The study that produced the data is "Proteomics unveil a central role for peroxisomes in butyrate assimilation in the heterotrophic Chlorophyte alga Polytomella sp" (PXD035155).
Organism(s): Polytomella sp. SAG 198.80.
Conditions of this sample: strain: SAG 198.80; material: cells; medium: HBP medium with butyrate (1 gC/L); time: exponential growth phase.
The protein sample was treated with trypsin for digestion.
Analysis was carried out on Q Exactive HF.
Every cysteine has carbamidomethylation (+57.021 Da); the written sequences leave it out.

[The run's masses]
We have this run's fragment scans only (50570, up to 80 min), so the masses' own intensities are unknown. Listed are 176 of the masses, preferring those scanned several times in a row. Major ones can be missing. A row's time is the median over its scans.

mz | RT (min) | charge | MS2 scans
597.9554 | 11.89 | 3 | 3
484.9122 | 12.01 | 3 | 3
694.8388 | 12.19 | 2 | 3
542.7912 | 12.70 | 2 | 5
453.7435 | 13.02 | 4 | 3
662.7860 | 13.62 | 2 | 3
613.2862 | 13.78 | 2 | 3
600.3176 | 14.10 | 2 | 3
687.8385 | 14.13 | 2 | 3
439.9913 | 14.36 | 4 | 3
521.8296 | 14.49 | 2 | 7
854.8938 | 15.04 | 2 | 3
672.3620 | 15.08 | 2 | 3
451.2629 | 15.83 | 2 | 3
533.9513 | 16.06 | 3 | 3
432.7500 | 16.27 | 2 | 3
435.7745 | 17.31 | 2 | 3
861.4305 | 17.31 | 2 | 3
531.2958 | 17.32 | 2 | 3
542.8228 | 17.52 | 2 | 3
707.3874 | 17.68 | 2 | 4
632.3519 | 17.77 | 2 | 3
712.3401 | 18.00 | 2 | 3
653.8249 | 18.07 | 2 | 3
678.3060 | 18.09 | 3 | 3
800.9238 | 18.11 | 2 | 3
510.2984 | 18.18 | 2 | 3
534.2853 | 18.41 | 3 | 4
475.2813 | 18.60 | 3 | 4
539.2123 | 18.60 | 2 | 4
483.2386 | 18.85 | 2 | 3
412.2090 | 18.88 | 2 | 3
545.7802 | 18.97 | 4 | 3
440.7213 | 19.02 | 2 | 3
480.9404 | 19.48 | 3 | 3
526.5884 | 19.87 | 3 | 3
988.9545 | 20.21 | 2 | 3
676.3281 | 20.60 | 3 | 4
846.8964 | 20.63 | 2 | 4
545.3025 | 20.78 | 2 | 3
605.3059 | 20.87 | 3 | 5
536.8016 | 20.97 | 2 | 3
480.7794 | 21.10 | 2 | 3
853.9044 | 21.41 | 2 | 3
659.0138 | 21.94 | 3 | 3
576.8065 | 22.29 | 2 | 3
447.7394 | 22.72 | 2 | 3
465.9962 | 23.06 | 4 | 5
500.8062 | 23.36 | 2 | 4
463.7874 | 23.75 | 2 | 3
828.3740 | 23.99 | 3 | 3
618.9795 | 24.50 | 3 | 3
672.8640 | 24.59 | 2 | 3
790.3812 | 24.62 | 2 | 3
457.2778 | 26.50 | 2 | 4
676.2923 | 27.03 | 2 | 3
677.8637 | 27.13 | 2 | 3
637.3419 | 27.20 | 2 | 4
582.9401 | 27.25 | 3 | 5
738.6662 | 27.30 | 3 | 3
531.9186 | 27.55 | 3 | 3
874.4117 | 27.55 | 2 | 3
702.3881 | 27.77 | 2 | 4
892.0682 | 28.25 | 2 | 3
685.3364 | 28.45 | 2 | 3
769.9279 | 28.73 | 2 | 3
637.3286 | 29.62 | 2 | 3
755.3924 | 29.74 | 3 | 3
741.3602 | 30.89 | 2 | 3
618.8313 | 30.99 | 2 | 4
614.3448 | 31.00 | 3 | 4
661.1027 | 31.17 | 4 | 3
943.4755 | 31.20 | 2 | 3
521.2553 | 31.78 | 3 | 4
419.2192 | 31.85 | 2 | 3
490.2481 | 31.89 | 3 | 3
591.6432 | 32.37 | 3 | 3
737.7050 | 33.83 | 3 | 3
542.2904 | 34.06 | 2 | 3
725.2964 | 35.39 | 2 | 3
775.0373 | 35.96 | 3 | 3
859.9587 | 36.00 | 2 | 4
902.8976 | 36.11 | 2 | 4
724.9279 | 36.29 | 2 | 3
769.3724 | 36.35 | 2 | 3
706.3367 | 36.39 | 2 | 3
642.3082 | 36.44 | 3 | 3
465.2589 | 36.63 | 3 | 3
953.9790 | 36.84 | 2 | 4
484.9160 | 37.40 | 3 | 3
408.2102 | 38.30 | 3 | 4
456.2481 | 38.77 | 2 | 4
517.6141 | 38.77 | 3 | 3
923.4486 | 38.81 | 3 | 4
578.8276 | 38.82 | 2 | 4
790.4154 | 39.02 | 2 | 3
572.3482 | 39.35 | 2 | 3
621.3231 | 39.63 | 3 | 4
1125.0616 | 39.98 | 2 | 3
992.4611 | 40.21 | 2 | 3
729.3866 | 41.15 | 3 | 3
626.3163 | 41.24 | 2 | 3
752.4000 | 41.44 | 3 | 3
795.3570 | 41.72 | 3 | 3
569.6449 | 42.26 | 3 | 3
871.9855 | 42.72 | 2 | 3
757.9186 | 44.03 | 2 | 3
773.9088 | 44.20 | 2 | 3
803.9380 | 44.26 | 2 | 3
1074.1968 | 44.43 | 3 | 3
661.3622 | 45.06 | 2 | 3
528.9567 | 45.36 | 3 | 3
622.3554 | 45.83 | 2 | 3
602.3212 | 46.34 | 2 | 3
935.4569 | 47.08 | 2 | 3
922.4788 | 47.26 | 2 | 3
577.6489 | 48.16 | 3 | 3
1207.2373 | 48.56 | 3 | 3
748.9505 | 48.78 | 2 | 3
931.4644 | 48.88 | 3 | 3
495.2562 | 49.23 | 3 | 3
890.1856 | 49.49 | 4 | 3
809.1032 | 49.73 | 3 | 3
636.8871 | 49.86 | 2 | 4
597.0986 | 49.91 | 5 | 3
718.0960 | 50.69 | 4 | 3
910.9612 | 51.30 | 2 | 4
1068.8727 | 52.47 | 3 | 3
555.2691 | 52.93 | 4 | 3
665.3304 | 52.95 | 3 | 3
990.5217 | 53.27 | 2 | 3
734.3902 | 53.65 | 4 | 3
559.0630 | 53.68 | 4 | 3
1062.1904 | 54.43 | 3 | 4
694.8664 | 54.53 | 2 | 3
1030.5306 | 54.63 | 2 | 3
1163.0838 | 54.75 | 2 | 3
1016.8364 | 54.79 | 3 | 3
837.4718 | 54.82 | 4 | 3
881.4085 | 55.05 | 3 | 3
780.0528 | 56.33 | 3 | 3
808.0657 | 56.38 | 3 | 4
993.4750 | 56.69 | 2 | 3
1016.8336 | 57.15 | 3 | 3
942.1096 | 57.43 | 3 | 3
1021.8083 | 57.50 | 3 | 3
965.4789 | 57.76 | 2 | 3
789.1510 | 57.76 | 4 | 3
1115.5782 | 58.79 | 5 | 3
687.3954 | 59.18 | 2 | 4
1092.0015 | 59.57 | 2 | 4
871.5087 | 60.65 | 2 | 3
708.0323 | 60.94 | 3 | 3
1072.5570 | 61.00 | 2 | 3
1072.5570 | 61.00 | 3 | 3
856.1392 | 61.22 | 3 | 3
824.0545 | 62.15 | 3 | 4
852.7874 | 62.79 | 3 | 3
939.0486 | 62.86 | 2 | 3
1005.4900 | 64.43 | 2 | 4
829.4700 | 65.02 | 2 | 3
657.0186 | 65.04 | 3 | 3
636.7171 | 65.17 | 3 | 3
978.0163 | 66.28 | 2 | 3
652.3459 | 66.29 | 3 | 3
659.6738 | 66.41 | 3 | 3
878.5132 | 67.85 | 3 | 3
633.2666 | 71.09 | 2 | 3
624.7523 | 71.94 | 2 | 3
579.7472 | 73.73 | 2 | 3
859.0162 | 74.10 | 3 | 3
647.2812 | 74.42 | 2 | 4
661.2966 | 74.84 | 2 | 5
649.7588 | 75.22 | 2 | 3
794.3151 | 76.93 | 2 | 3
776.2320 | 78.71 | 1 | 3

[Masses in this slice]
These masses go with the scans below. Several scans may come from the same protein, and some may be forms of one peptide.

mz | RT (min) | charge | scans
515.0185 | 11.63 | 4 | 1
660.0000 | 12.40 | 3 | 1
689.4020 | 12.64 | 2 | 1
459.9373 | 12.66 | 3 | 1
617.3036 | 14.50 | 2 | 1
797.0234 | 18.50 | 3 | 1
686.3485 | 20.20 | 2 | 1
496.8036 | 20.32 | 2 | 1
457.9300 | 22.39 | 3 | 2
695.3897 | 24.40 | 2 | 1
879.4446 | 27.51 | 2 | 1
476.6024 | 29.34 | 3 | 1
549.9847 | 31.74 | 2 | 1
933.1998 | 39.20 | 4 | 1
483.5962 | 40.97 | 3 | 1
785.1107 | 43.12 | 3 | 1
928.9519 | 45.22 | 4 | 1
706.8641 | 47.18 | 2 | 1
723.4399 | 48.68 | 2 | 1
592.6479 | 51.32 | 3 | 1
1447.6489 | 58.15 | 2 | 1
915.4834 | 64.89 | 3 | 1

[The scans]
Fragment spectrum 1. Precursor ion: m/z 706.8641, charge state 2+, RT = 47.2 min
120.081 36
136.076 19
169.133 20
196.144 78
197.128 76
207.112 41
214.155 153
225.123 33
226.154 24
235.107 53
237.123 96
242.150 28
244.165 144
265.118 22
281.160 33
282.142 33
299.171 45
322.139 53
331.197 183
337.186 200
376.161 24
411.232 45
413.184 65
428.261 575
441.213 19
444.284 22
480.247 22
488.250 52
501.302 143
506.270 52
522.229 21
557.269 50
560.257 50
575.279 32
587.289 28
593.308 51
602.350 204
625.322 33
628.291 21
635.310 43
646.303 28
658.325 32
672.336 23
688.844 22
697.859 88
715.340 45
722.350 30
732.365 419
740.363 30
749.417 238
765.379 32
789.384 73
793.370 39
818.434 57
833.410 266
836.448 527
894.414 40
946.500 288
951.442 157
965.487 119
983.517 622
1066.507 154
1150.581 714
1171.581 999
Rank 1: QIGMFSFTGLSPK (0.99)
From: Aspartate aminotransferase (PPAR00522_LOCUS18601, A0A7S0YPE3, Polytomella parva)
Peaks accounted for: 120.081 = immonium F | 207.112 = int. FS-28 | 214.155 = a2 | 225.123 = b2-17 | 226.154 = y2-18 | 235.107 = int. FS | 242.150 = b2 | 244.165 = y2 | 281.160 = b3-18 | 282.142 = b3-17 | 299.171 = b3 | 331.197 = y3 | 413.184 = b4-17 | 444.284 = y4 | 501.302 = y5 | 560.257 = b5-17 | 602.350 = y6 | 646.303 = b6-18 | 697.859 = prec-18^2 | 749.417 = y7 | 793.370 = b7-18 | 818.434 = y8-18 | 836.448 = y8 | 894.414 = b8-18 | 951.442 = b9-18 | 983.517 = y9 | 1171.581 = y11

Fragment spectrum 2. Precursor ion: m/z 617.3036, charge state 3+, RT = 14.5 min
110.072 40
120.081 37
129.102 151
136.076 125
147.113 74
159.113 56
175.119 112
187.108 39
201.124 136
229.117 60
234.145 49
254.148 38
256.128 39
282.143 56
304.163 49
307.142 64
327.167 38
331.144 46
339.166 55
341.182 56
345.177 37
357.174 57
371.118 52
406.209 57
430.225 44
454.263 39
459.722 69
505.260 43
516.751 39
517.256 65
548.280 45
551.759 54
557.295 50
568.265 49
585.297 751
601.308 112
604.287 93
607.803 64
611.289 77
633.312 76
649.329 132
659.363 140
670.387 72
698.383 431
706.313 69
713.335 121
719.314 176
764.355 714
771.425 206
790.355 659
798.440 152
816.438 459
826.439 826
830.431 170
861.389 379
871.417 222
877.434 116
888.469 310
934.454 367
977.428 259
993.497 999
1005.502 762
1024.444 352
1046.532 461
Rank 1: LRDAELQYAADQEEAK (0.99)
From: quinolinate synthase (PPAR00522_LOCUS19272, A0A7S0VII0, Polytomella parva)
Peaks accounted for: 129.102 = y1-18 | 136.076 = immonium Y | 147.113 = y1 | 201.124 = y2-17 | 341.182 = b6-17^2 | 557.295 = b10-18^2 | 568.265 = b5-17 | 585.297 = b5 | 604.287 = y5 | 611.289 = prec-18^3 | 633.312 = y11^2 | 670.387 = a6 | 698.383 = b6 | 719.314 = y6 | 790.355 = y7 | 798.440 = a7 | 826.439 = b7 | 861.389 = y8 | 1024.444 = y9

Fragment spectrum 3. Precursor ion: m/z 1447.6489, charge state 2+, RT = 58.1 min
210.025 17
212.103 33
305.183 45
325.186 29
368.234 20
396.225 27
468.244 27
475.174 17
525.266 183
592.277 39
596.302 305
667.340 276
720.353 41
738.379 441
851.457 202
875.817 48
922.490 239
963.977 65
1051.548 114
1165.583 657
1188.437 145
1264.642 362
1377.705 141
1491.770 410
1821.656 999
Rank 1: no reliable match

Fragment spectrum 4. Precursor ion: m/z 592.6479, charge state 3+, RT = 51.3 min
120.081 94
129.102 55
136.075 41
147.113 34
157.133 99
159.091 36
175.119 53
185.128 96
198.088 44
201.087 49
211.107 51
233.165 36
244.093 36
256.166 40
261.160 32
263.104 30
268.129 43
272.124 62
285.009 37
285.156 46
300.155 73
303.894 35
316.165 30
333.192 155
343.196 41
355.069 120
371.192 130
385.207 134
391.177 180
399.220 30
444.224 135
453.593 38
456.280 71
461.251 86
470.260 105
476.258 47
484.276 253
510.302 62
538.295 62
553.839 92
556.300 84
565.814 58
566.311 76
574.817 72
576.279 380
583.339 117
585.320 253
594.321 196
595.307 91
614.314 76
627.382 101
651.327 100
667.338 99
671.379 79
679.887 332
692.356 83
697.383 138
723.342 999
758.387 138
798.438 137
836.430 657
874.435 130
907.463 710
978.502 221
Rank 1: IAAEVVNTAALFDQWK (0.99)
From: Aspartate aminotransferase (PPAR00522_LOCUS18601, A0A7S0YPE3, Polytomella parva)
Peaks accounted for: 120.081 = immonium F | 129.102 = y1-18 | 147.113 = y1 | 157.133 = a2 | 159.091 = immonium W | 185.128 = b2 | 201.087 = int. AE | 233.165 = int. LF-28 | 244.093 = int. DQ | 256.166 = b3 | 261.160 = int. LF | 263.104 = int. FD | 272.124 = int. AAE | 300.155 = int. AEV | 316.165 = y2-17 | 333.192 = y2 | 371.192 = int. AAEV | 385.207 = b4 | 399.220 = int. AEVV | 444.224 = y3-17 | 456.280 = a5 | 461.251 = y3 | 484.276 = b5 | 576.279 = y4 | 583.339 = b6 | 697.383 = b7 | 723.342 = y5 | 798.438 = b8 | 836.430 = y6 | 907.463 = y7 | 978.502 = y8

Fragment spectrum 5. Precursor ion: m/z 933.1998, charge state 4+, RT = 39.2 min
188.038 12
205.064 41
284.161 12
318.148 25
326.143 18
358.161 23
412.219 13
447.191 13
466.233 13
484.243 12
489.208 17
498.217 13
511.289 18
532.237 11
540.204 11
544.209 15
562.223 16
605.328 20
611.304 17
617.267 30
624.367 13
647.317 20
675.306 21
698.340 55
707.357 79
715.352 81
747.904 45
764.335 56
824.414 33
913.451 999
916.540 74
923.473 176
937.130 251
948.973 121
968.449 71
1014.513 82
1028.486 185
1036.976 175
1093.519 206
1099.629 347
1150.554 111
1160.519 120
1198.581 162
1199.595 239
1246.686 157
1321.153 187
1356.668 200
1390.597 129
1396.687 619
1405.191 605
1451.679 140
Rank 1: GM[Oxidation]LEDLSSAPAGSVVLLHGCAHNPTGIDPTPEQWR selected as M+1 (0.99)
From: Aspartate aminotransferase (PPAR00522_LOCUS18601, A0A7S0YPE3, Polytomella parva)
Peaks accounted for: 205.064 = b2 | 318.148 = b3 | 358.161 = int. LED | 412.219 = int. PAGSV | 447.191 = b4 | 484.243 = int. PTGID | 498.217 = b5-64 | 511.289 = int. PAGSVV | 544.209 = b5-18 | 562.223 = b5 | 611.304 = b6-64 | 675.306 = b6 | 698.340 = b7-64 | 715.352 = y5 | 913.451 = y7 | 937.130 = y26^3 | 968.449 = y17^2 | 1028.486 = y8 | 1036.976 = y18^2 | 1093.519 = y19^2 | 1198.581 = y10 | 1199.595 = y21^2 | 1321.153 = y24^2 | 1356.668 = y25^2 | 1396.687 = y12 | 1405.191 = y26^2

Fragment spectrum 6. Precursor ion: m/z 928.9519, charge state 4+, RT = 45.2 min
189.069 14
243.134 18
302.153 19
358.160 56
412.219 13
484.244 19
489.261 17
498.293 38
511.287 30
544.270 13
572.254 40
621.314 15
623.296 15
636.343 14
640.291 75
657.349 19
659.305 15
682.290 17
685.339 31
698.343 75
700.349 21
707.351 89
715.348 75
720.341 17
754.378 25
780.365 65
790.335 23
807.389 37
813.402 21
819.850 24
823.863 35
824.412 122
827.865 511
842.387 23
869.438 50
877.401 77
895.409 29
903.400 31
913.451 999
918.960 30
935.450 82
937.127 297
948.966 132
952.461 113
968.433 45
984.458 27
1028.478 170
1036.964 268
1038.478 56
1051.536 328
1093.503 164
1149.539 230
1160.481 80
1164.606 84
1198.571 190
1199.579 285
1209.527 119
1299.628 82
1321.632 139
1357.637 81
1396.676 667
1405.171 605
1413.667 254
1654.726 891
Rank 1: GMLEDLSSAPAGSVVLLHGCAHNPTGIDPTPEQWR (0.90)
From: Aspartate aminotransferase (PPAR00522_LOCUS18601, A0A7S0YPE3, Polytomella parva)
Peaks accounted for: 189.069 = b2 | 243.134 = int. LE | 302.153 = b3 | 358.160 = int. LED | 412.219 = int. PAGSV | 489.261 = y3 | 511.287 = int. PAGSVV | 659.305 = b6 | 715.348 = y5 | 913.451 = y7 | 937.127 = y26^3 | 968.433 = y17^2 | 1028.478 = y8 | 1036.964 = y18^2 | 1093.503 = y19^2 | 1198.571 = y10 | 1199.579 = y21^2 | 1299.628 = y11 | 1396.676 = y12 | 1405.171 = y26^2

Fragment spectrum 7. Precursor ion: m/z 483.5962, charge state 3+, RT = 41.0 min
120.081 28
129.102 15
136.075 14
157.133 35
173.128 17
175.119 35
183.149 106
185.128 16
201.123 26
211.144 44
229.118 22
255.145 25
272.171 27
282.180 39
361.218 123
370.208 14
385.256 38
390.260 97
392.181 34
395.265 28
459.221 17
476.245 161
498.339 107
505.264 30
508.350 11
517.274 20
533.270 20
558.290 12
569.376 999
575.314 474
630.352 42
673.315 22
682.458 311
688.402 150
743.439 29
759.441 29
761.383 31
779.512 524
Rank 1: VEYLANAIVDSVR (0.99)
From: Aspartate aminotransferase (PPAR00522_LOCUS18601, A0A7S0YPE3, Polytomella parva)
Peaks accounted for: 136.075 = immonium Y | 175.119 = y1 | 201.123 = a2 | 229.118 = b2 | 361.218 = y3 | 370.208 = int. LANA | 392.181 = b3 | 459.221 = y4-17 | 476.245 = y4 | 505.264 = b4 | 558.290 = b5-18 | 575.314 = y5 | 673.315 = b6-17 | 688.402 = y6 | 759.441 = y7 | 761.383 = b7
Probably mixed in: ALPIALIPR, 2+, precursor 482.32. Ions: 185.128 = b2 | 272.171 = y2 | 282.180 = b3 | 385.256 = y3 | 395.265 = b4 | 498.339 = y4 | 569.376 = y5 | 682.458 = y6 | 779.512 = y7

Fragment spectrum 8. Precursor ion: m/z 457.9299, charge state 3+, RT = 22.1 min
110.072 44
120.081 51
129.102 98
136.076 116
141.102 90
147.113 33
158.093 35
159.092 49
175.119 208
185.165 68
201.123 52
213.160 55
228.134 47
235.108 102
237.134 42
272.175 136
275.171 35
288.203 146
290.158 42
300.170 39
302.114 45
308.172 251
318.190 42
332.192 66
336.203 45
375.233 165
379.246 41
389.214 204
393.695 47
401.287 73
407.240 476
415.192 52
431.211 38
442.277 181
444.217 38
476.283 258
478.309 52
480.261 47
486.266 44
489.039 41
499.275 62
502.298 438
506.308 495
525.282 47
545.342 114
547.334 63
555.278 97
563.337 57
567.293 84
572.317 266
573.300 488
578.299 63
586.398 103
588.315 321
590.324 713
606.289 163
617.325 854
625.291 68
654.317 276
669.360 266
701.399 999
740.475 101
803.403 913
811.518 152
Rank 1: AVHVVYINTSLR (0.99)
From: quinolinate synthase (PPAR00522_LOCUS19272, A0A7S0VII0, Polytomella parva)
Peaks accounted for: 110.072 = immonium H | 136.076 = immonium Y | 158.093 = y1-17 | 175.119 = y1 | 288.203 = y2 | 290.158 = b3-18 | 308.172 = b3 | 336.203 = int. VHV | 375.233 = y3 | 379.246 = a4 | 407.240 = b4 | 476.283 = y4 | 478.309 = a5 | 499.275 = b9^2 | 506.308 = b5 | 572.317 = y5-18 | 573.300 = y5-17 | 590.324 = y5
Probably mixed in: IWDIGGQK, 2+, precursor 458.75. Ions: 147.113 = y1 | 275.171 = y2 | 300.170 = b2 | 332.192 = y3 | 389.214 = y4 | 502.298 = y5 | 617.325 = y6 | 803.403 = y7

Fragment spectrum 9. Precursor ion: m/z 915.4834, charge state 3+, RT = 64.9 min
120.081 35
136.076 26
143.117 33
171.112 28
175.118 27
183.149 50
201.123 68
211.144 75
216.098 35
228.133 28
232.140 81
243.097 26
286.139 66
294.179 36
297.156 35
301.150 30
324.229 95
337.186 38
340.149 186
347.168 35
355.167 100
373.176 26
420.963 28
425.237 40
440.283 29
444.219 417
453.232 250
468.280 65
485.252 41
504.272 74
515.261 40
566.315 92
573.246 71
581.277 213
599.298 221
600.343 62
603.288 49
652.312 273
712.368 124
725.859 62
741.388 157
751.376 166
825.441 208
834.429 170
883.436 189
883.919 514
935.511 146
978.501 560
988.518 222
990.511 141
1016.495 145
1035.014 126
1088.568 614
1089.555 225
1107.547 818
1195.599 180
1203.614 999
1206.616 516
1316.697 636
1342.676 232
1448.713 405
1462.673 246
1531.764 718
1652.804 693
Rank 1: [Acetyl]-AEPLILNSVIGFGGQVEGGLVAHPDGR (0.99)
From: Cilia- and flagella-associated protein 52 (PPAR00522_LOCUS21087, A0A7S0VJE7, Polytomella parva)
Peaks accounted for: 120.081 = immonium F | 143.117 = int. IG-28 | 171.112 = int. IG | 175.118 = y1 | 183.149 = int. PL-28 | 211.144 = int. PL | 228.133 = int. LN | 232.140 = y2 | 243.097 = b2 | 286.139 = int. VEG | 301.150 = int. NSV | 324.229 = int. PLI | 340.149 = b3 | 347.168 = y3 | 425.237 = a4 | 444.219 = y4 | 453.232 = b4 | 566.315 = b5 | 581.277 = y5 | 652.312 = y6 | 751.376 = y7 | 978.501 = y10 | 1107.547 = y11 | 1206.616 = y12 | 1448.713 = y15 | 1652.804 = y17

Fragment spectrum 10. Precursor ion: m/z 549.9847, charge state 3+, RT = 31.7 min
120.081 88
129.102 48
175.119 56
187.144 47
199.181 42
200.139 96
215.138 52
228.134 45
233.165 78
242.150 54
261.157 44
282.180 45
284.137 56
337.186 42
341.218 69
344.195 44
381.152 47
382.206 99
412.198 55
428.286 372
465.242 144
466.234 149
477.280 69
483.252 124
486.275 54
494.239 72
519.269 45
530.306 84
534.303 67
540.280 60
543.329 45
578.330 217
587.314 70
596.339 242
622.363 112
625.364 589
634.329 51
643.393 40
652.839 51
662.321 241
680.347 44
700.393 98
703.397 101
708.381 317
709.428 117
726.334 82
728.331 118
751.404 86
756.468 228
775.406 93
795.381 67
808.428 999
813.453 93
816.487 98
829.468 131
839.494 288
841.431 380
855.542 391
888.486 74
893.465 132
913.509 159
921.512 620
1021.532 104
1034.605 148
Rank 1: QATVTLLLGEGHPAIK (0.90)
From: Aspartate aminotransferase (PPAR00522_LOCUS18601, A0A7S0YPE3, Polytomella parva)
Peaks accounted for: 129.102 = y1-18 | 282.180 = int. PAI | 381.152 = int. GEGH | 382.206 = b4-18 | 428.286 = y4 | 483.252 = b5-18 | 596.339 = b6-18 | 622.363 = y6 | 709.428 = b7-18 | 751.404 = y7 | 808.428 = y8 | 921.512 = y9 | 1034.605 = y10

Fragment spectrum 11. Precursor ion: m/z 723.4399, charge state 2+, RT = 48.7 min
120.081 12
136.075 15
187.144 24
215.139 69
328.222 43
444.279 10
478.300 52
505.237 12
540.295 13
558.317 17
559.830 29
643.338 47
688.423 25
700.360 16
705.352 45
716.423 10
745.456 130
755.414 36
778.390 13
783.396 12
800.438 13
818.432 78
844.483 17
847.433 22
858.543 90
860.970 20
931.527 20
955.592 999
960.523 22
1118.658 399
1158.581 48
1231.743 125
Rank 1: TLIYPLGSTIVLR (0.99)
From: Cilia- and flagella-associated protein 52 (PPAR00522_LOCUS21087, A0A7S0VJE7, Polytomella parva)
Peaks accounted for: 136.075 = immonium Y | 187.144 = a2 | 215.139 = b2 | 328.222 = b3 | 478.300 = y9^2 | 559.830 = y10^2 | 745.456 = y7 | 858.543 = y8 | 955.592 = y9 | 1118.658 = y10 | 1231.743 = y11

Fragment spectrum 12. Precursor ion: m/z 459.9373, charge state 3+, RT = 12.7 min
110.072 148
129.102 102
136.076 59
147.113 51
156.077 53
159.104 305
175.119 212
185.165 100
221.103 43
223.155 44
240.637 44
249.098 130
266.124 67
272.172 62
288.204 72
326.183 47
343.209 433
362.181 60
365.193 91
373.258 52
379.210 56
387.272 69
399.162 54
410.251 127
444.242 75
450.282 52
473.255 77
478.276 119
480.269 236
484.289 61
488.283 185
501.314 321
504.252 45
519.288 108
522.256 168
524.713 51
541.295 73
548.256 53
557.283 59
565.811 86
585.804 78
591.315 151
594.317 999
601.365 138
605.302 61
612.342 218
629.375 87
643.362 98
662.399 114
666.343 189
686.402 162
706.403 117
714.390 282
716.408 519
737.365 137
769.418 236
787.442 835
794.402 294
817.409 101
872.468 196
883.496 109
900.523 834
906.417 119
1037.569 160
Rank 1: LVQHIASQNVIR (0.99)
From: RCC1-like domain-containing protein (PPAR00522_LOCUS13999, A0A7S0V757, Polytomella parva)
Peaks accounted for: 110.072 = immonium H | 175.119 = y1 | 185.165 = a2 | 266.124 = int. QH | 288.204 = y2 | 365.193 = int. VQH | 379.210 = int. QHI | 387.272 = y3 | 450.282 = a4 | 478.276 = b4 | 484.289 = y4-17 | 501.314 = y4 | 519.288 = y9^2 | 612.342 = y5-17 | 629.375 = y5 | 662.399 = b6 | 716.408 = y6 | 787.442 = y7 | 883.496 = y8-17 | 900.523 = y8

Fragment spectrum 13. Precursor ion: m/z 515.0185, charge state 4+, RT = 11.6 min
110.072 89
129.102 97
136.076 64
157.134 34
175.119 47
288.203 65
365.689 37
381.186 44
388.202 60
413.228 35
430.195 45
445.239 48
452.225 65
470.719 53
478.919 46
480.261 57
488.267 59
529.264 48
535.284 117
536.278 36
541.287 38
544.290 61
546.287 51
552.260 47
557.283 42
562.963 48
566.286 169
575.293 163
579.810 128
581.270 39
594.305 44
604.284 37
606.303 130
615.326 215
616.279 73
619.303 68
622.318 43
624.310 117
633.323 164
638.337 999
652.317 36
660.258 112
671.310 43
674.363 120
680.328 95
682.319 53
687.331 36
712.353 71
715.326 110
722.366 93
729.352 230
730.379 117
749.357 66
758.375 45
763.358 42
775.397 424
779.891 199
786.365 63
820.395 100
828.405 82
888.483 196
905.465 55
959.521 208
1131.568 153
Rank 1: LADAKDDVAAQALHPQHTR (0.99)
From: quinolinate synthase (PPAR00522_LOCUS19272, A0A7S0VII0, Polytomella parva)
Peaks accounted for: 110.072 = immonium H | 157.134 = a2 | 175.119 = y1 | 388.202 = y6^2 | 413.228 = y3 | 430.195 = int. DAKD | 480.261 = y8^2 | 535.284 = y9-18^2 | 541.287 = y4 | 544.290 = y9^2 | 562.963 = y15^3 | 579.810 = y10^2 | 615.326 = y11^2 | 633.323 = b13-17^2 | 638.337 = y5 | 722.366 = y13^2 | 729.352 = b7 | 758.375 = y6-17 | 775.397 = y6 | 779.891 = y14^2 | 828.405 = b8 | 888.483 = y7 | 959.521 = y8

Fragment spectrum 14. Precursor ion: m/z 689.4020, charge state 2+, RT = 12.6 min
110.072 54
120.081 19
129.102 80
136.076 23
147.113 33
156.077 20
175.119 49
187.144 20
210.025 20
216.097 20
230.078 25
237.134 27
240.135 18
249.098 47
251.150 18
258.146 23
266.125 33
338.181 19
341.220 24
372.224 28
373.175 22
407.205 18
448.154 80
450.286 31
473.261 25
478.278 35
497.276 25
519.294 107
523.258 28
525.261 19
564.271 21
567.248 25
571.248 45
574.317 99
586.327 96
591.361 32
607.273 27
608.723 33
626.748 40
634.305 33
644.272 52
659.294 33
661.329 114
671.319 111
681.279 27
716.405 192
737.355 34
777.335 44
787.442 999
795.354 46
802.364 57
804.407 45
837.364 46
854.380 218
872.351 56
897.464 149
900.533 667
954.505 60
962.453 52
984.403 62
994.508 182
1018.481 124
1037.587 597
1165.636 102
The same neutral mass as scan 12, in a different charge state and at about the same time. Shared peaks include that scan's b4, y1, y6, y7, y8 and y9^2.
Rank 1: LVQHIASQNVIR (0.99)
From: RCC1-like domain-containing protein (PPAR00522_LOCUS13999, A0A7S0V757, Polytomella parva)
Peaks accounted for: 110.072 = immonium H | 175.119 = y1 | 216.097 = int. SQ | 251.150 = int. HI | 266.125 = int. QH | 341.220 = b3 | 478.278 = b4 | 519.294 = y9^2 | 574.317 = y10-18^2 | 591.361 = b5 | 716.405 = y6 | 787.442 = y7 | 900.533 = y8 | 1037.587 = y9 | 1165.636 = y10

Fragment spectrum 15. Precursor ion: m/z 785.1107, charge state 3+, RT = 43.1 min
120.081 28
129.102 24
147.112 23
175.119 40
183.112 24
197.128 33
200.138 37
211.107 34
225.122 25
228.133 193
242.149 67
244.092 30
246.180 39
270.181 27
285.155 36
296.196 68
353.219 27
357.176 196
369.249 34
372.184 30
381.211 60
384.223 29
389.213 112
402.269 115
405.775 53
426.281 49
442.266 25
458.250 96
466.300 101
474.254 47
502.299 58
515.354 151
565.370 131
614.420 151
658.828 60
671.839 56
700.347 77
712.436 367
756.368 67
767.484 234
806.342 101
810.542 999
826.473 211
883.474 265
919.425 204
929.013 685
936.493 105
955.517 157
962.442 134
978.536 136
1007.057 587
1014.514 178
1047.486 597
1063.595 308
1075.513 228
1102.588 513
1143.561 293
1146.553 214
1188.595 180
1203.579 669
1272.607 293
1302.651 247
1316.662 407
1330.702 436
Rank 1: LNLGVGAYRDENLQPVVLGVVK (0.99)
From: Aspartate aminotransferase (PPAR00522_LOCUS18601, A0A7S0YPE3, Polytomella parva)
Peaks accounted for: 129.102 = y1-18 | 147.112 = y1 | 200.138 = a2 | 211.107 = b2-17 | 228.133 = b2 | 246.180 = y2 | 270.181 = int. LGV | 285.155 = int. NLG | 296.196 = int. PVV | 357.176 = int. ENL | 369.249 = int. VVLG | 381.211 = b4-17 | 384.223 = int. NLGV | 402.269 = y4 | 405.775 = y8^2 | 466.300 = int. PVVLG | 515.354 = y5 | 565.370 = int. PVVLGV | 614.420 = y6 | 810.542 = y8 | 929.013 = y17^2 | 1007.057 = y19^2 | 1063.595 = y20^2 | 1188.595 = b11
Probably mixed in: IAIEEMGGPTIPWR, 2+, precursor 785.41. Ions: 175.119 = y1 | 458.250 = y3 | 883.474 = y8 | 1014.514 = y9 | 1143.561 = y10 | 1272.607 = y11

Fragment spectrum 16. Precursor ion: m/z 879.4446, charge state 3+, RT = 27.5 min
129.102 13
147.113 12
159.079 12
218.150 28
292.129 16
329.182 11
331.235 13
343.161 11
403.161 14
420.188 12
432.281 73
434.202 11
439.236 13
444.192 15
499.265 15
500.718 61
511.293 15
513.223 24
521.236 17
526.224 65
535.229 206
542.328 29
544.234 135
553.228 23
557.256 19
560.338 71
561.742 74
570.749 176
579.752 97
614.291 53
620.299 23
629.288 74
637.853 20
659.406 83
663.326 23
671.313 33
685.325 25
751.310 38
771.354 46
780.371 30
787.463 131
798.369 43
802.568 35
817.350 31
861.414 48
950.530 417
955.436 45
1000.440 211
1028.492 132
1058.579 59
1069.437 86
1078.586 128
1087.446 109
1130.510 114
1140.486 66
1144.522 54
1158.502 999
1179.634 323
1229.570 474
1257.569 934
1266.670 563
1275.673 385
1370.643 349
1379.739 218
Rank 1: NDLRDPSSDSAVISTQYQVQTIAK (0.99)
From: quinolinate synthase (PPAR00522_LOCUS19272, A0A7S0VII0, Polytomella parva)
Peaks accounted for: 129.102 = y1-18 | 147.113 = y1 | 218.150 = y2 | 292.129 = int. QY | 329.182 = int. VQT | 331.235 = y3 | 343.161 = b3 | 420.188 = int. QYQ | 432.281 = y4 | 434.202 = b8-18^2 | 499.265 = b4 | 500.718 = b9^2 | 521.236 = int. TQYQ | 535.229 = b10-18^2 | 542.328 = y5-18 | 544.234 = b10^2 | 560.338 = y5 | 570.749 = b11-18^2 | 579.752 = b11^2 | 614.291 = b5 | 629.288 = b12^2 | 659.406 = y6 | 771.354 = b15-17^2 | 780.371 = b7-18 | 787.463 = y7 | 798.369 = b7 | 950.530 = y8 | 1000.440 = b9 | 1069.437 = b10-18 | 1078.586 = y9 | 1087.446 = b10 | 1130.510 = a11 | 1140.486 = b11-18 | 1158.502 = b11 | 1179.634 = y10 | 1229.570 = a12 | 1257.569 = b12 | 1266.670 = y11 | 1370.643 = b13 | 1379.739 = y12

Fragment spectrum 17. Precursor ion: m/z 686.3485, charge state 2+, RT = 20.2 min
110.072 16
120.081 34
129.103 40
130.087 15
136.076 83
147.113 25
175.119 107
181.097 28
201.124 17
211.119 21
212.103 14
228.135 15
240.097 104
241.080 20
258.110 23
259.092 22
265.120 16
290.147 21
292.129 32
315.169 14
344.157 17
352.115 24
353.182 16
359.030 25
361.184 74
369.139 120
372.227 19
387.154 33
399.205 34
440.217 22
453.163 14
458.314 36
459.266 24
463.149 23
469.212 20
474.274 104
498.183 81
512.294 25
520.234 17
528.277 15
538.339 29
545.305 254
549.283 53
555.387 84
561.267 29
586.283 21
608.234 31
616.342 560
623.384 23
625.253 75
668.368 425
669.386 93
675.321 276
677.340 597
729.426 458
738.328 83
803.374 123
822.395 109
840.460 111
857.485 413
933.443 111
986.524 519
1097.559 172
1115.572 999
Rank 1: QQEEQLAALADR (0.99)
From: Uncharacterized protein (PPAR00522_LOCUS16122, A0A7S0VBU3, Polytomella parva)
Peaks accounted for: 175.119 = y1 | 240.097 = b2-17 | 258.110 = int. QE | 259.092 = int. EE | 290.147 = y2 | 344.157 = y3-17 | 361.184 = y3 | 369.139 = b3-17 | 387.154 = int. QEE | 498.183 = b4-17 | 528.277 = y5-17 | 545.305 = y5 | 549.283 = y10-18^2 | 616.342 = y6 | 625.253 = b5-18 | 677.340 = prec-18^2 | 729.426 = y7 | 840.460 = y8-17 | 857.485 = y8 | 986.524 = y9 | 1097.559 = y10-18 | 1115.572 = y10

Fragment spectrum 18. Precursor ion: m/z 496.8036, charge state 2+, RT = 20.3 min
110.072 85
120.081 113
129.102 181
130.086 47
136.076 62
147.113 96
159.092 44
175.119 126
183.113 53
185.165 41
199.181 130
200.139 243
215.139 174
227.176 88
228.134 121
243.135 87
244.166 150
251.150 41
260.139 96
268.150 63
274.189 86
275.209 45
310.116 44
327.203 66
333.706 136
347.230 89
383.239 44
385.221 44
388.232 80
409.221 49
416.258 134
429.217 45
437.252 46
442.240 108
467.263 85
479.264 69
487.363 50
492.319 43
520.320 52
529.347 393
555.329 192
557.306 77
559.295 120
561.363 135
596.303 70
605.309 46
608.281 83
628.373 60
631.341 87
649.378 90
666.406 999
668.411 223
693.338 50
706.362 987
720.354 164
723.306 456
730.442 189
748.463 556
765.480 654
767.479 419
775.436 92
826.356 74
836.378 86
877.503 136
Rank 1: NLVHLLQR (0.99)
From: quinolinate synthase (PPAR00522_LOCUS19272, A0A7S0VII0, Polytomella parva)
Peaks accounted for: 110.072 = immonium H | 175.119 = y1 | 200.139 = a2 | 228.134 = b2 | 327.203 = b3 | 333.706 = y5^2 | 383.239 = y6^2 | 416.258 = y3 | 529.347 = y4 | 649.378 = y5-17 | 666.406 = y5 | 765.480 = y6

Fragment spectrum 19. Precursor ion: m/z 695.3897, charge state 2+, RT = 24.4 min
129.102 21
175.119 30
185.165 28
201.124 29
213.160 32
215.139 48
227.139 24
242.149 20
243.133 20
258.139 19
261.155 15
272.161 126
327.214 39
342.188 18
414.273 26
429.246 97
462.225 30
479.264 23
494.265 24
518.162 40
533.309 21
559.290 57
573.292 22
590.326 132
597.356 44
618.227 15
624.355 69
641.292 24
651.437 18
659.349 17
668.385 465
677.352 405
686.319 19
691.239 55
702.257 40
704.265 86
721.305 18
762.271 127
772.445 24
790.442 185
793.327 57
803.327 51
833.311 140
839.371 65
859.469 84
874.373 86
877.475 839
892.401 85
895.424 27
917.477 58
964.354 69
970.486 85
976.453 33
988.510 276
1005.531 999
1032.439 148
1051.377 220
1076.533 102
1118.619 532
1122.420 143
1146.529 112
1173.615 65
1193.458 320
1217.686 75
Rank 1: TAVIQSLSGTGSLR (0.99)
From: Aspartate aminotransferase (PPAR00522_LOCUS18601, A0A7S0YPE3, Polytomella parva)
Peaks accounted for: 175.119 = y1 | 185.165 = int. VI-28 | 201.124 = int. SL | 213.160 = int. VI | 242.149 = int. IQ | 272.161 = b3 | 494.265 = y10-18^2 | 533.309 = y5 | 590.326 = y6 | 659.349 = y7-18 | 677.352 = y7 | 790.442 = y8 | 859.469 = y9-18 | 877.475 = y9 | 988.510 = y10-17 | 1005.531 = y10 | 1118.619 = y11 | 1217.686 = y12

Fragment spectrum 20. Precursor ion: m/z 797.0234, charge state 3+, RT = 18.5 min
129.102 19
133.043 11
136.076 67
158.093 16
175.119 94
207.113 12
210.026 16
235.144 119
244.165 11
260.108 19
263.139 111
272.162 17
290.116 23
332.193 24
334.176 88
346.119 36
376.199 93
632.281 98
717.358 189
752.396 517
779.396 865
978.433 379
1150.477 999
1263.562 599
Rank 1: VYAAGCGQYGVLGDGSDHSYNAK (0.90)
From: RCC1-like domain-containing protein (PPAR00522_LOCUS13999, A0A7S0V757, Polytomella parva)
Peaks accounted for: 129.102 = y1-18 | 133.043 = immonium C(cam) | 136.076 = immonium Y | 235.144 = a2 | 263.139 = b2 | 332.193 = y3 | 334.176 = b3 | 346.119 = int. CGQ | 632.281 = y12^2 | 978.433 = y9 | 1150.477 = y11 | 1263.562 = y12

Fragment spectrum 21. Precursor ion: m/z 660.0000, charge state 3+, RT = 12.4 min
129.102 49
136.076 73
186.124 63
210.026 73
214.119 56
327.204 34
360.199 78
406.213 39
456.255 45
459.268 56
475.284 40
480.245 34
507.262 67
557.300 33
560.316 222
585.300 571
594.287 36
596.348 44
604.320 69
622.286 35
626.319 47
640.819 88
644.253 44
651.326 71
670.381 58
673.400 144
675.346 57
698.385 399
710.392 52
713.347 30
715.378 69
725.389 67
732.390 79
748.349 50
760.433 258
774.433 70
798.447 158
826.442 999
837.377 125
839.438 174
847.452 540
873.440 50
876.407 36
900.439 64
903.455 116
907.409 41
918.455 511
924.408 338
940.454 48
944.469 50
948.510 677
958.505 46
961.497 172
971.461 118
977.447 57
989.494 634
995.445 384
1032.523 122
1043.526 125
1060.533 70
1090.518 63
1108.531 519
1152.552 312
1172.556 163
Compared with scan 2, the neutral mass is about 128.09 Da heavier. Shared peaks include scan 2's b5, b6 and b7. Shifted by that mass: scan 2's y5 to 732.390 (y6 here), y7 to 918.455 (y8 here), y9 to 1152.552 (y10 here).
Rank 1: LRDAELQYAADQEEAKK (0.99)
From: quinolinate synthase (PPAR00522_LOCUS19272, A0A7S0VII0, Polytomella parva)
Peaks accounted for: 129.102 = y1-18 | 136.076 = immonium Y | 456.255 = b4 | 475.284 = y4 | 557.300 = a5 | 585.300 = b5 | 604.320 = y5 | 640.819 = y11^2 | 698.385 = b6 | 732.390 = y6 | 798.447 = a7 | 826.442 = b7 | 900.439 = y8-18 | 918.455 = y8 | 971.461 = y9-18 | 989.494 = b8 | 1043.526 = b9-17 | 1060.533 = b9 | 1152.552 = y10

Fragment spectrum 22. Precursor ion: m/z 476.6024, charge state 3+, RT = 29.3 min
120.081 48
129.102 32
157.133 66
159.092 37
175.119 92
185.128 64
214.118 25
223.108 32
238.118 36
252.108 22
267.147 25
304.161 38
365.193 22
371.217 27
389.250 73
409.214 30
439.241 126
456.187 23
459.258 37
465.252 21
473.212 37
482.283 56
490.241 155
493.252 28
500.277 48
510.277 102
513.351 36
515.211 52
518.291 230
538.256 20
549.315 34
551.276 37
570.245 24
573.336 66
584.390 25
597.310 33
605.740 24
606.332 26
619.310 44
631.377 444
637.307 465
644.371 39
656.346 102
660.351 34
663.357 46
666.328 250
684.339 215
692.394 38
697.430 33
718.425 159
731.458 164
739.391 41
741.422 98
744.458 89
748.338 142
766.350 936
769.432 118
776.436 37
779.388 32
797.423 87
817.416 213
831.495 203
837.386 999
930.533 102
Rank 1: RAPNASSILETLR (0.99)
From: quinolinate synthase (PPAR00522_LOCUS19272, A0A7S0VII0, Polytomella parva)
Peaks accounted for: 175.119 = y1 | 389.250 = y3 | 439.241 = b4 | 482.283 = a5 | 493.252 = b5-17 | 500.277 = y4-18 | 510.277 = b5 | 518.291 = y4 | 597.310 = b6 | 631.377 = y5 | 656.346 = a7 | 666.328 = b7-18 | 684.339 = b7 | 744.458 = y6 | 769.432 = a8 | 797.423 = b8 | 831.495 = y7

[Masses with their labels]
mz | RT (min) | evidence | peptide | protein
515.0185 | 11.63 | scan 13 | LADAKDDVAAQALHPQHTR | quinolinate synthase (A0A7S0VII0)
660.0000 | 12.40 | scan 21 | LRDAELQYAADQEEAKK | quinolinate synthase (A0A7S0VII0)
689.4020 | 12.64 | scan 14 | LVQHIASQNVIR | RCC1-like domain-containing protein (A0A7S0V757)
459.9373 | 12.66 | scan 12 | LVQHIASQNVIR | RCC1-like domain-containing protein (A0A7S0V757)
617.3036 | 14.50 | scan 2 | LRDAELQYAADQEEAK | quinolinate synthase (A0A7S0VII0)
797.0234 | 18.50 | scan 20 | VYAAGCGQYGVLGDGSDHSYNAK | RCC1-like domain-containing protein (A0A7S0V757)
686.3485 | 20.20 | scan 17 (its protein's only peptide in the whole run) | QQEEQLAALADR | Uncharacterized protein (A0A7S0VBU3) (rests on one peptide)
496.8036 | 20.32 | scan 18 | NLVHLLQR | quinolinate synthase (A0A7S0VII0)
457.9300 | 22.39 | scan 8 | AVHVVYINTSLR | quinolinate synthase (A0A7S0VII0)
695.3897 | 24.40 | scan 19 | TAVIQSLSGTGSLR | Aspartate aminotransferase (A0A7S0YPE3)
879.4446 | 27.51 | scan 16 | NDLRDPSSDSAVISTQYQVQTIAK | quinolinate synthase (A0A7S0VII0)
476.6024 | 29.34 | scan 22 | RAPNASSILETLR | quinolinate synthase (A0A7S0VII0)
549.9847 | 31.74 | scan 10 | QATVTLLLGEGHPAIK | Aspartate aminotransferase (A0A7S0YPE3)
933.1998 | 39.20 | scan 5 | GM[Oxidation]LEDLSSAPAGSVVLLHGCAHNPTGIDPTPEQWR selected as M+1 | Aspartate aminotransferase (A0A7S0YPE3)
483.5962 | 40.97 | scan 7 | VEYLANAIVDSVR | Aspartate aminotransferase (A0A7S0YPE3)
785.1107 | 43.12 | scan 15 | LNLGVGAYRDENLQPVVLGVVK | Aspartate aminotransferase (A0A7S0YPE3)
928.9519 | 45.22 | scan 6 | GMLEDLSSAPAGSVVLLHGCAHNPTGIDPTPEQWR | Aspartate aminotransferase (A0A7S0YPE3)
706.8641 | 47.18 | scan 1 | QIGMFSFTGLSPK | Aspartate aminotransferase (A0A7S0YPE3)
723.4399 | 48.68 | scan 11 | TLIYPLGSTIVLR | Cilia- and flagella-associated protein 52 (A0A7S0VJE7)
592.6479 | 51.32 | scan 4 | IAAEVVNTAALFDQWK | Aspartate aminotransferase (A0A7S0YPE3)
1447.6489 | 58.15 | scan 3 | unassigned | -
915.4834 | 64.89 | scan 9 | [Acetyl]-AEPLILNSVIGFGGQVEGGLVAHPDGR | Cilia- and flagella-associated protein 52 (A0A7S0VJE7)

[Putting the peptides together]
- Scans 1, 4, 5, 6, 7, 10, 15 and 19: 7 peptides of Aspartate aminotransferase (PPAR00522_LOCUS18601, A0A7S0YPE3, Polytomella parva). These scans cover residues 76-97, 123-138, 142-155, 208-242, 341-356, 392-404 and 433-445 of its 450 residues.
- Scans 2, 8, 13, 16, 18, 21 and 22: 7 peptides of quinolinate synthase (PPAR00522_LOCUS19272, A0A7S0VII0, Polytomella parva). These scans cover residues 52-75, 197-209, 410-421, 467-493 and 573-589 of its 808 residues.
- Scans 9 and 11: 2 peptides of Cilia- and flagella-associated protein 52 (PPAR00522_LOCUS21087, A0A7S0VJE7, Polytomella parva). These scans cover residues 2-41 of its 633 residues.
- Scans 12, 14 and 20: 2 peptides of RCC1-like domain-containing protein (PPAR00522_LOCUS13999, A0A7S0V757, Polytomella parva). These scans cover residues 185-207 and 223-234 of its 463 residues.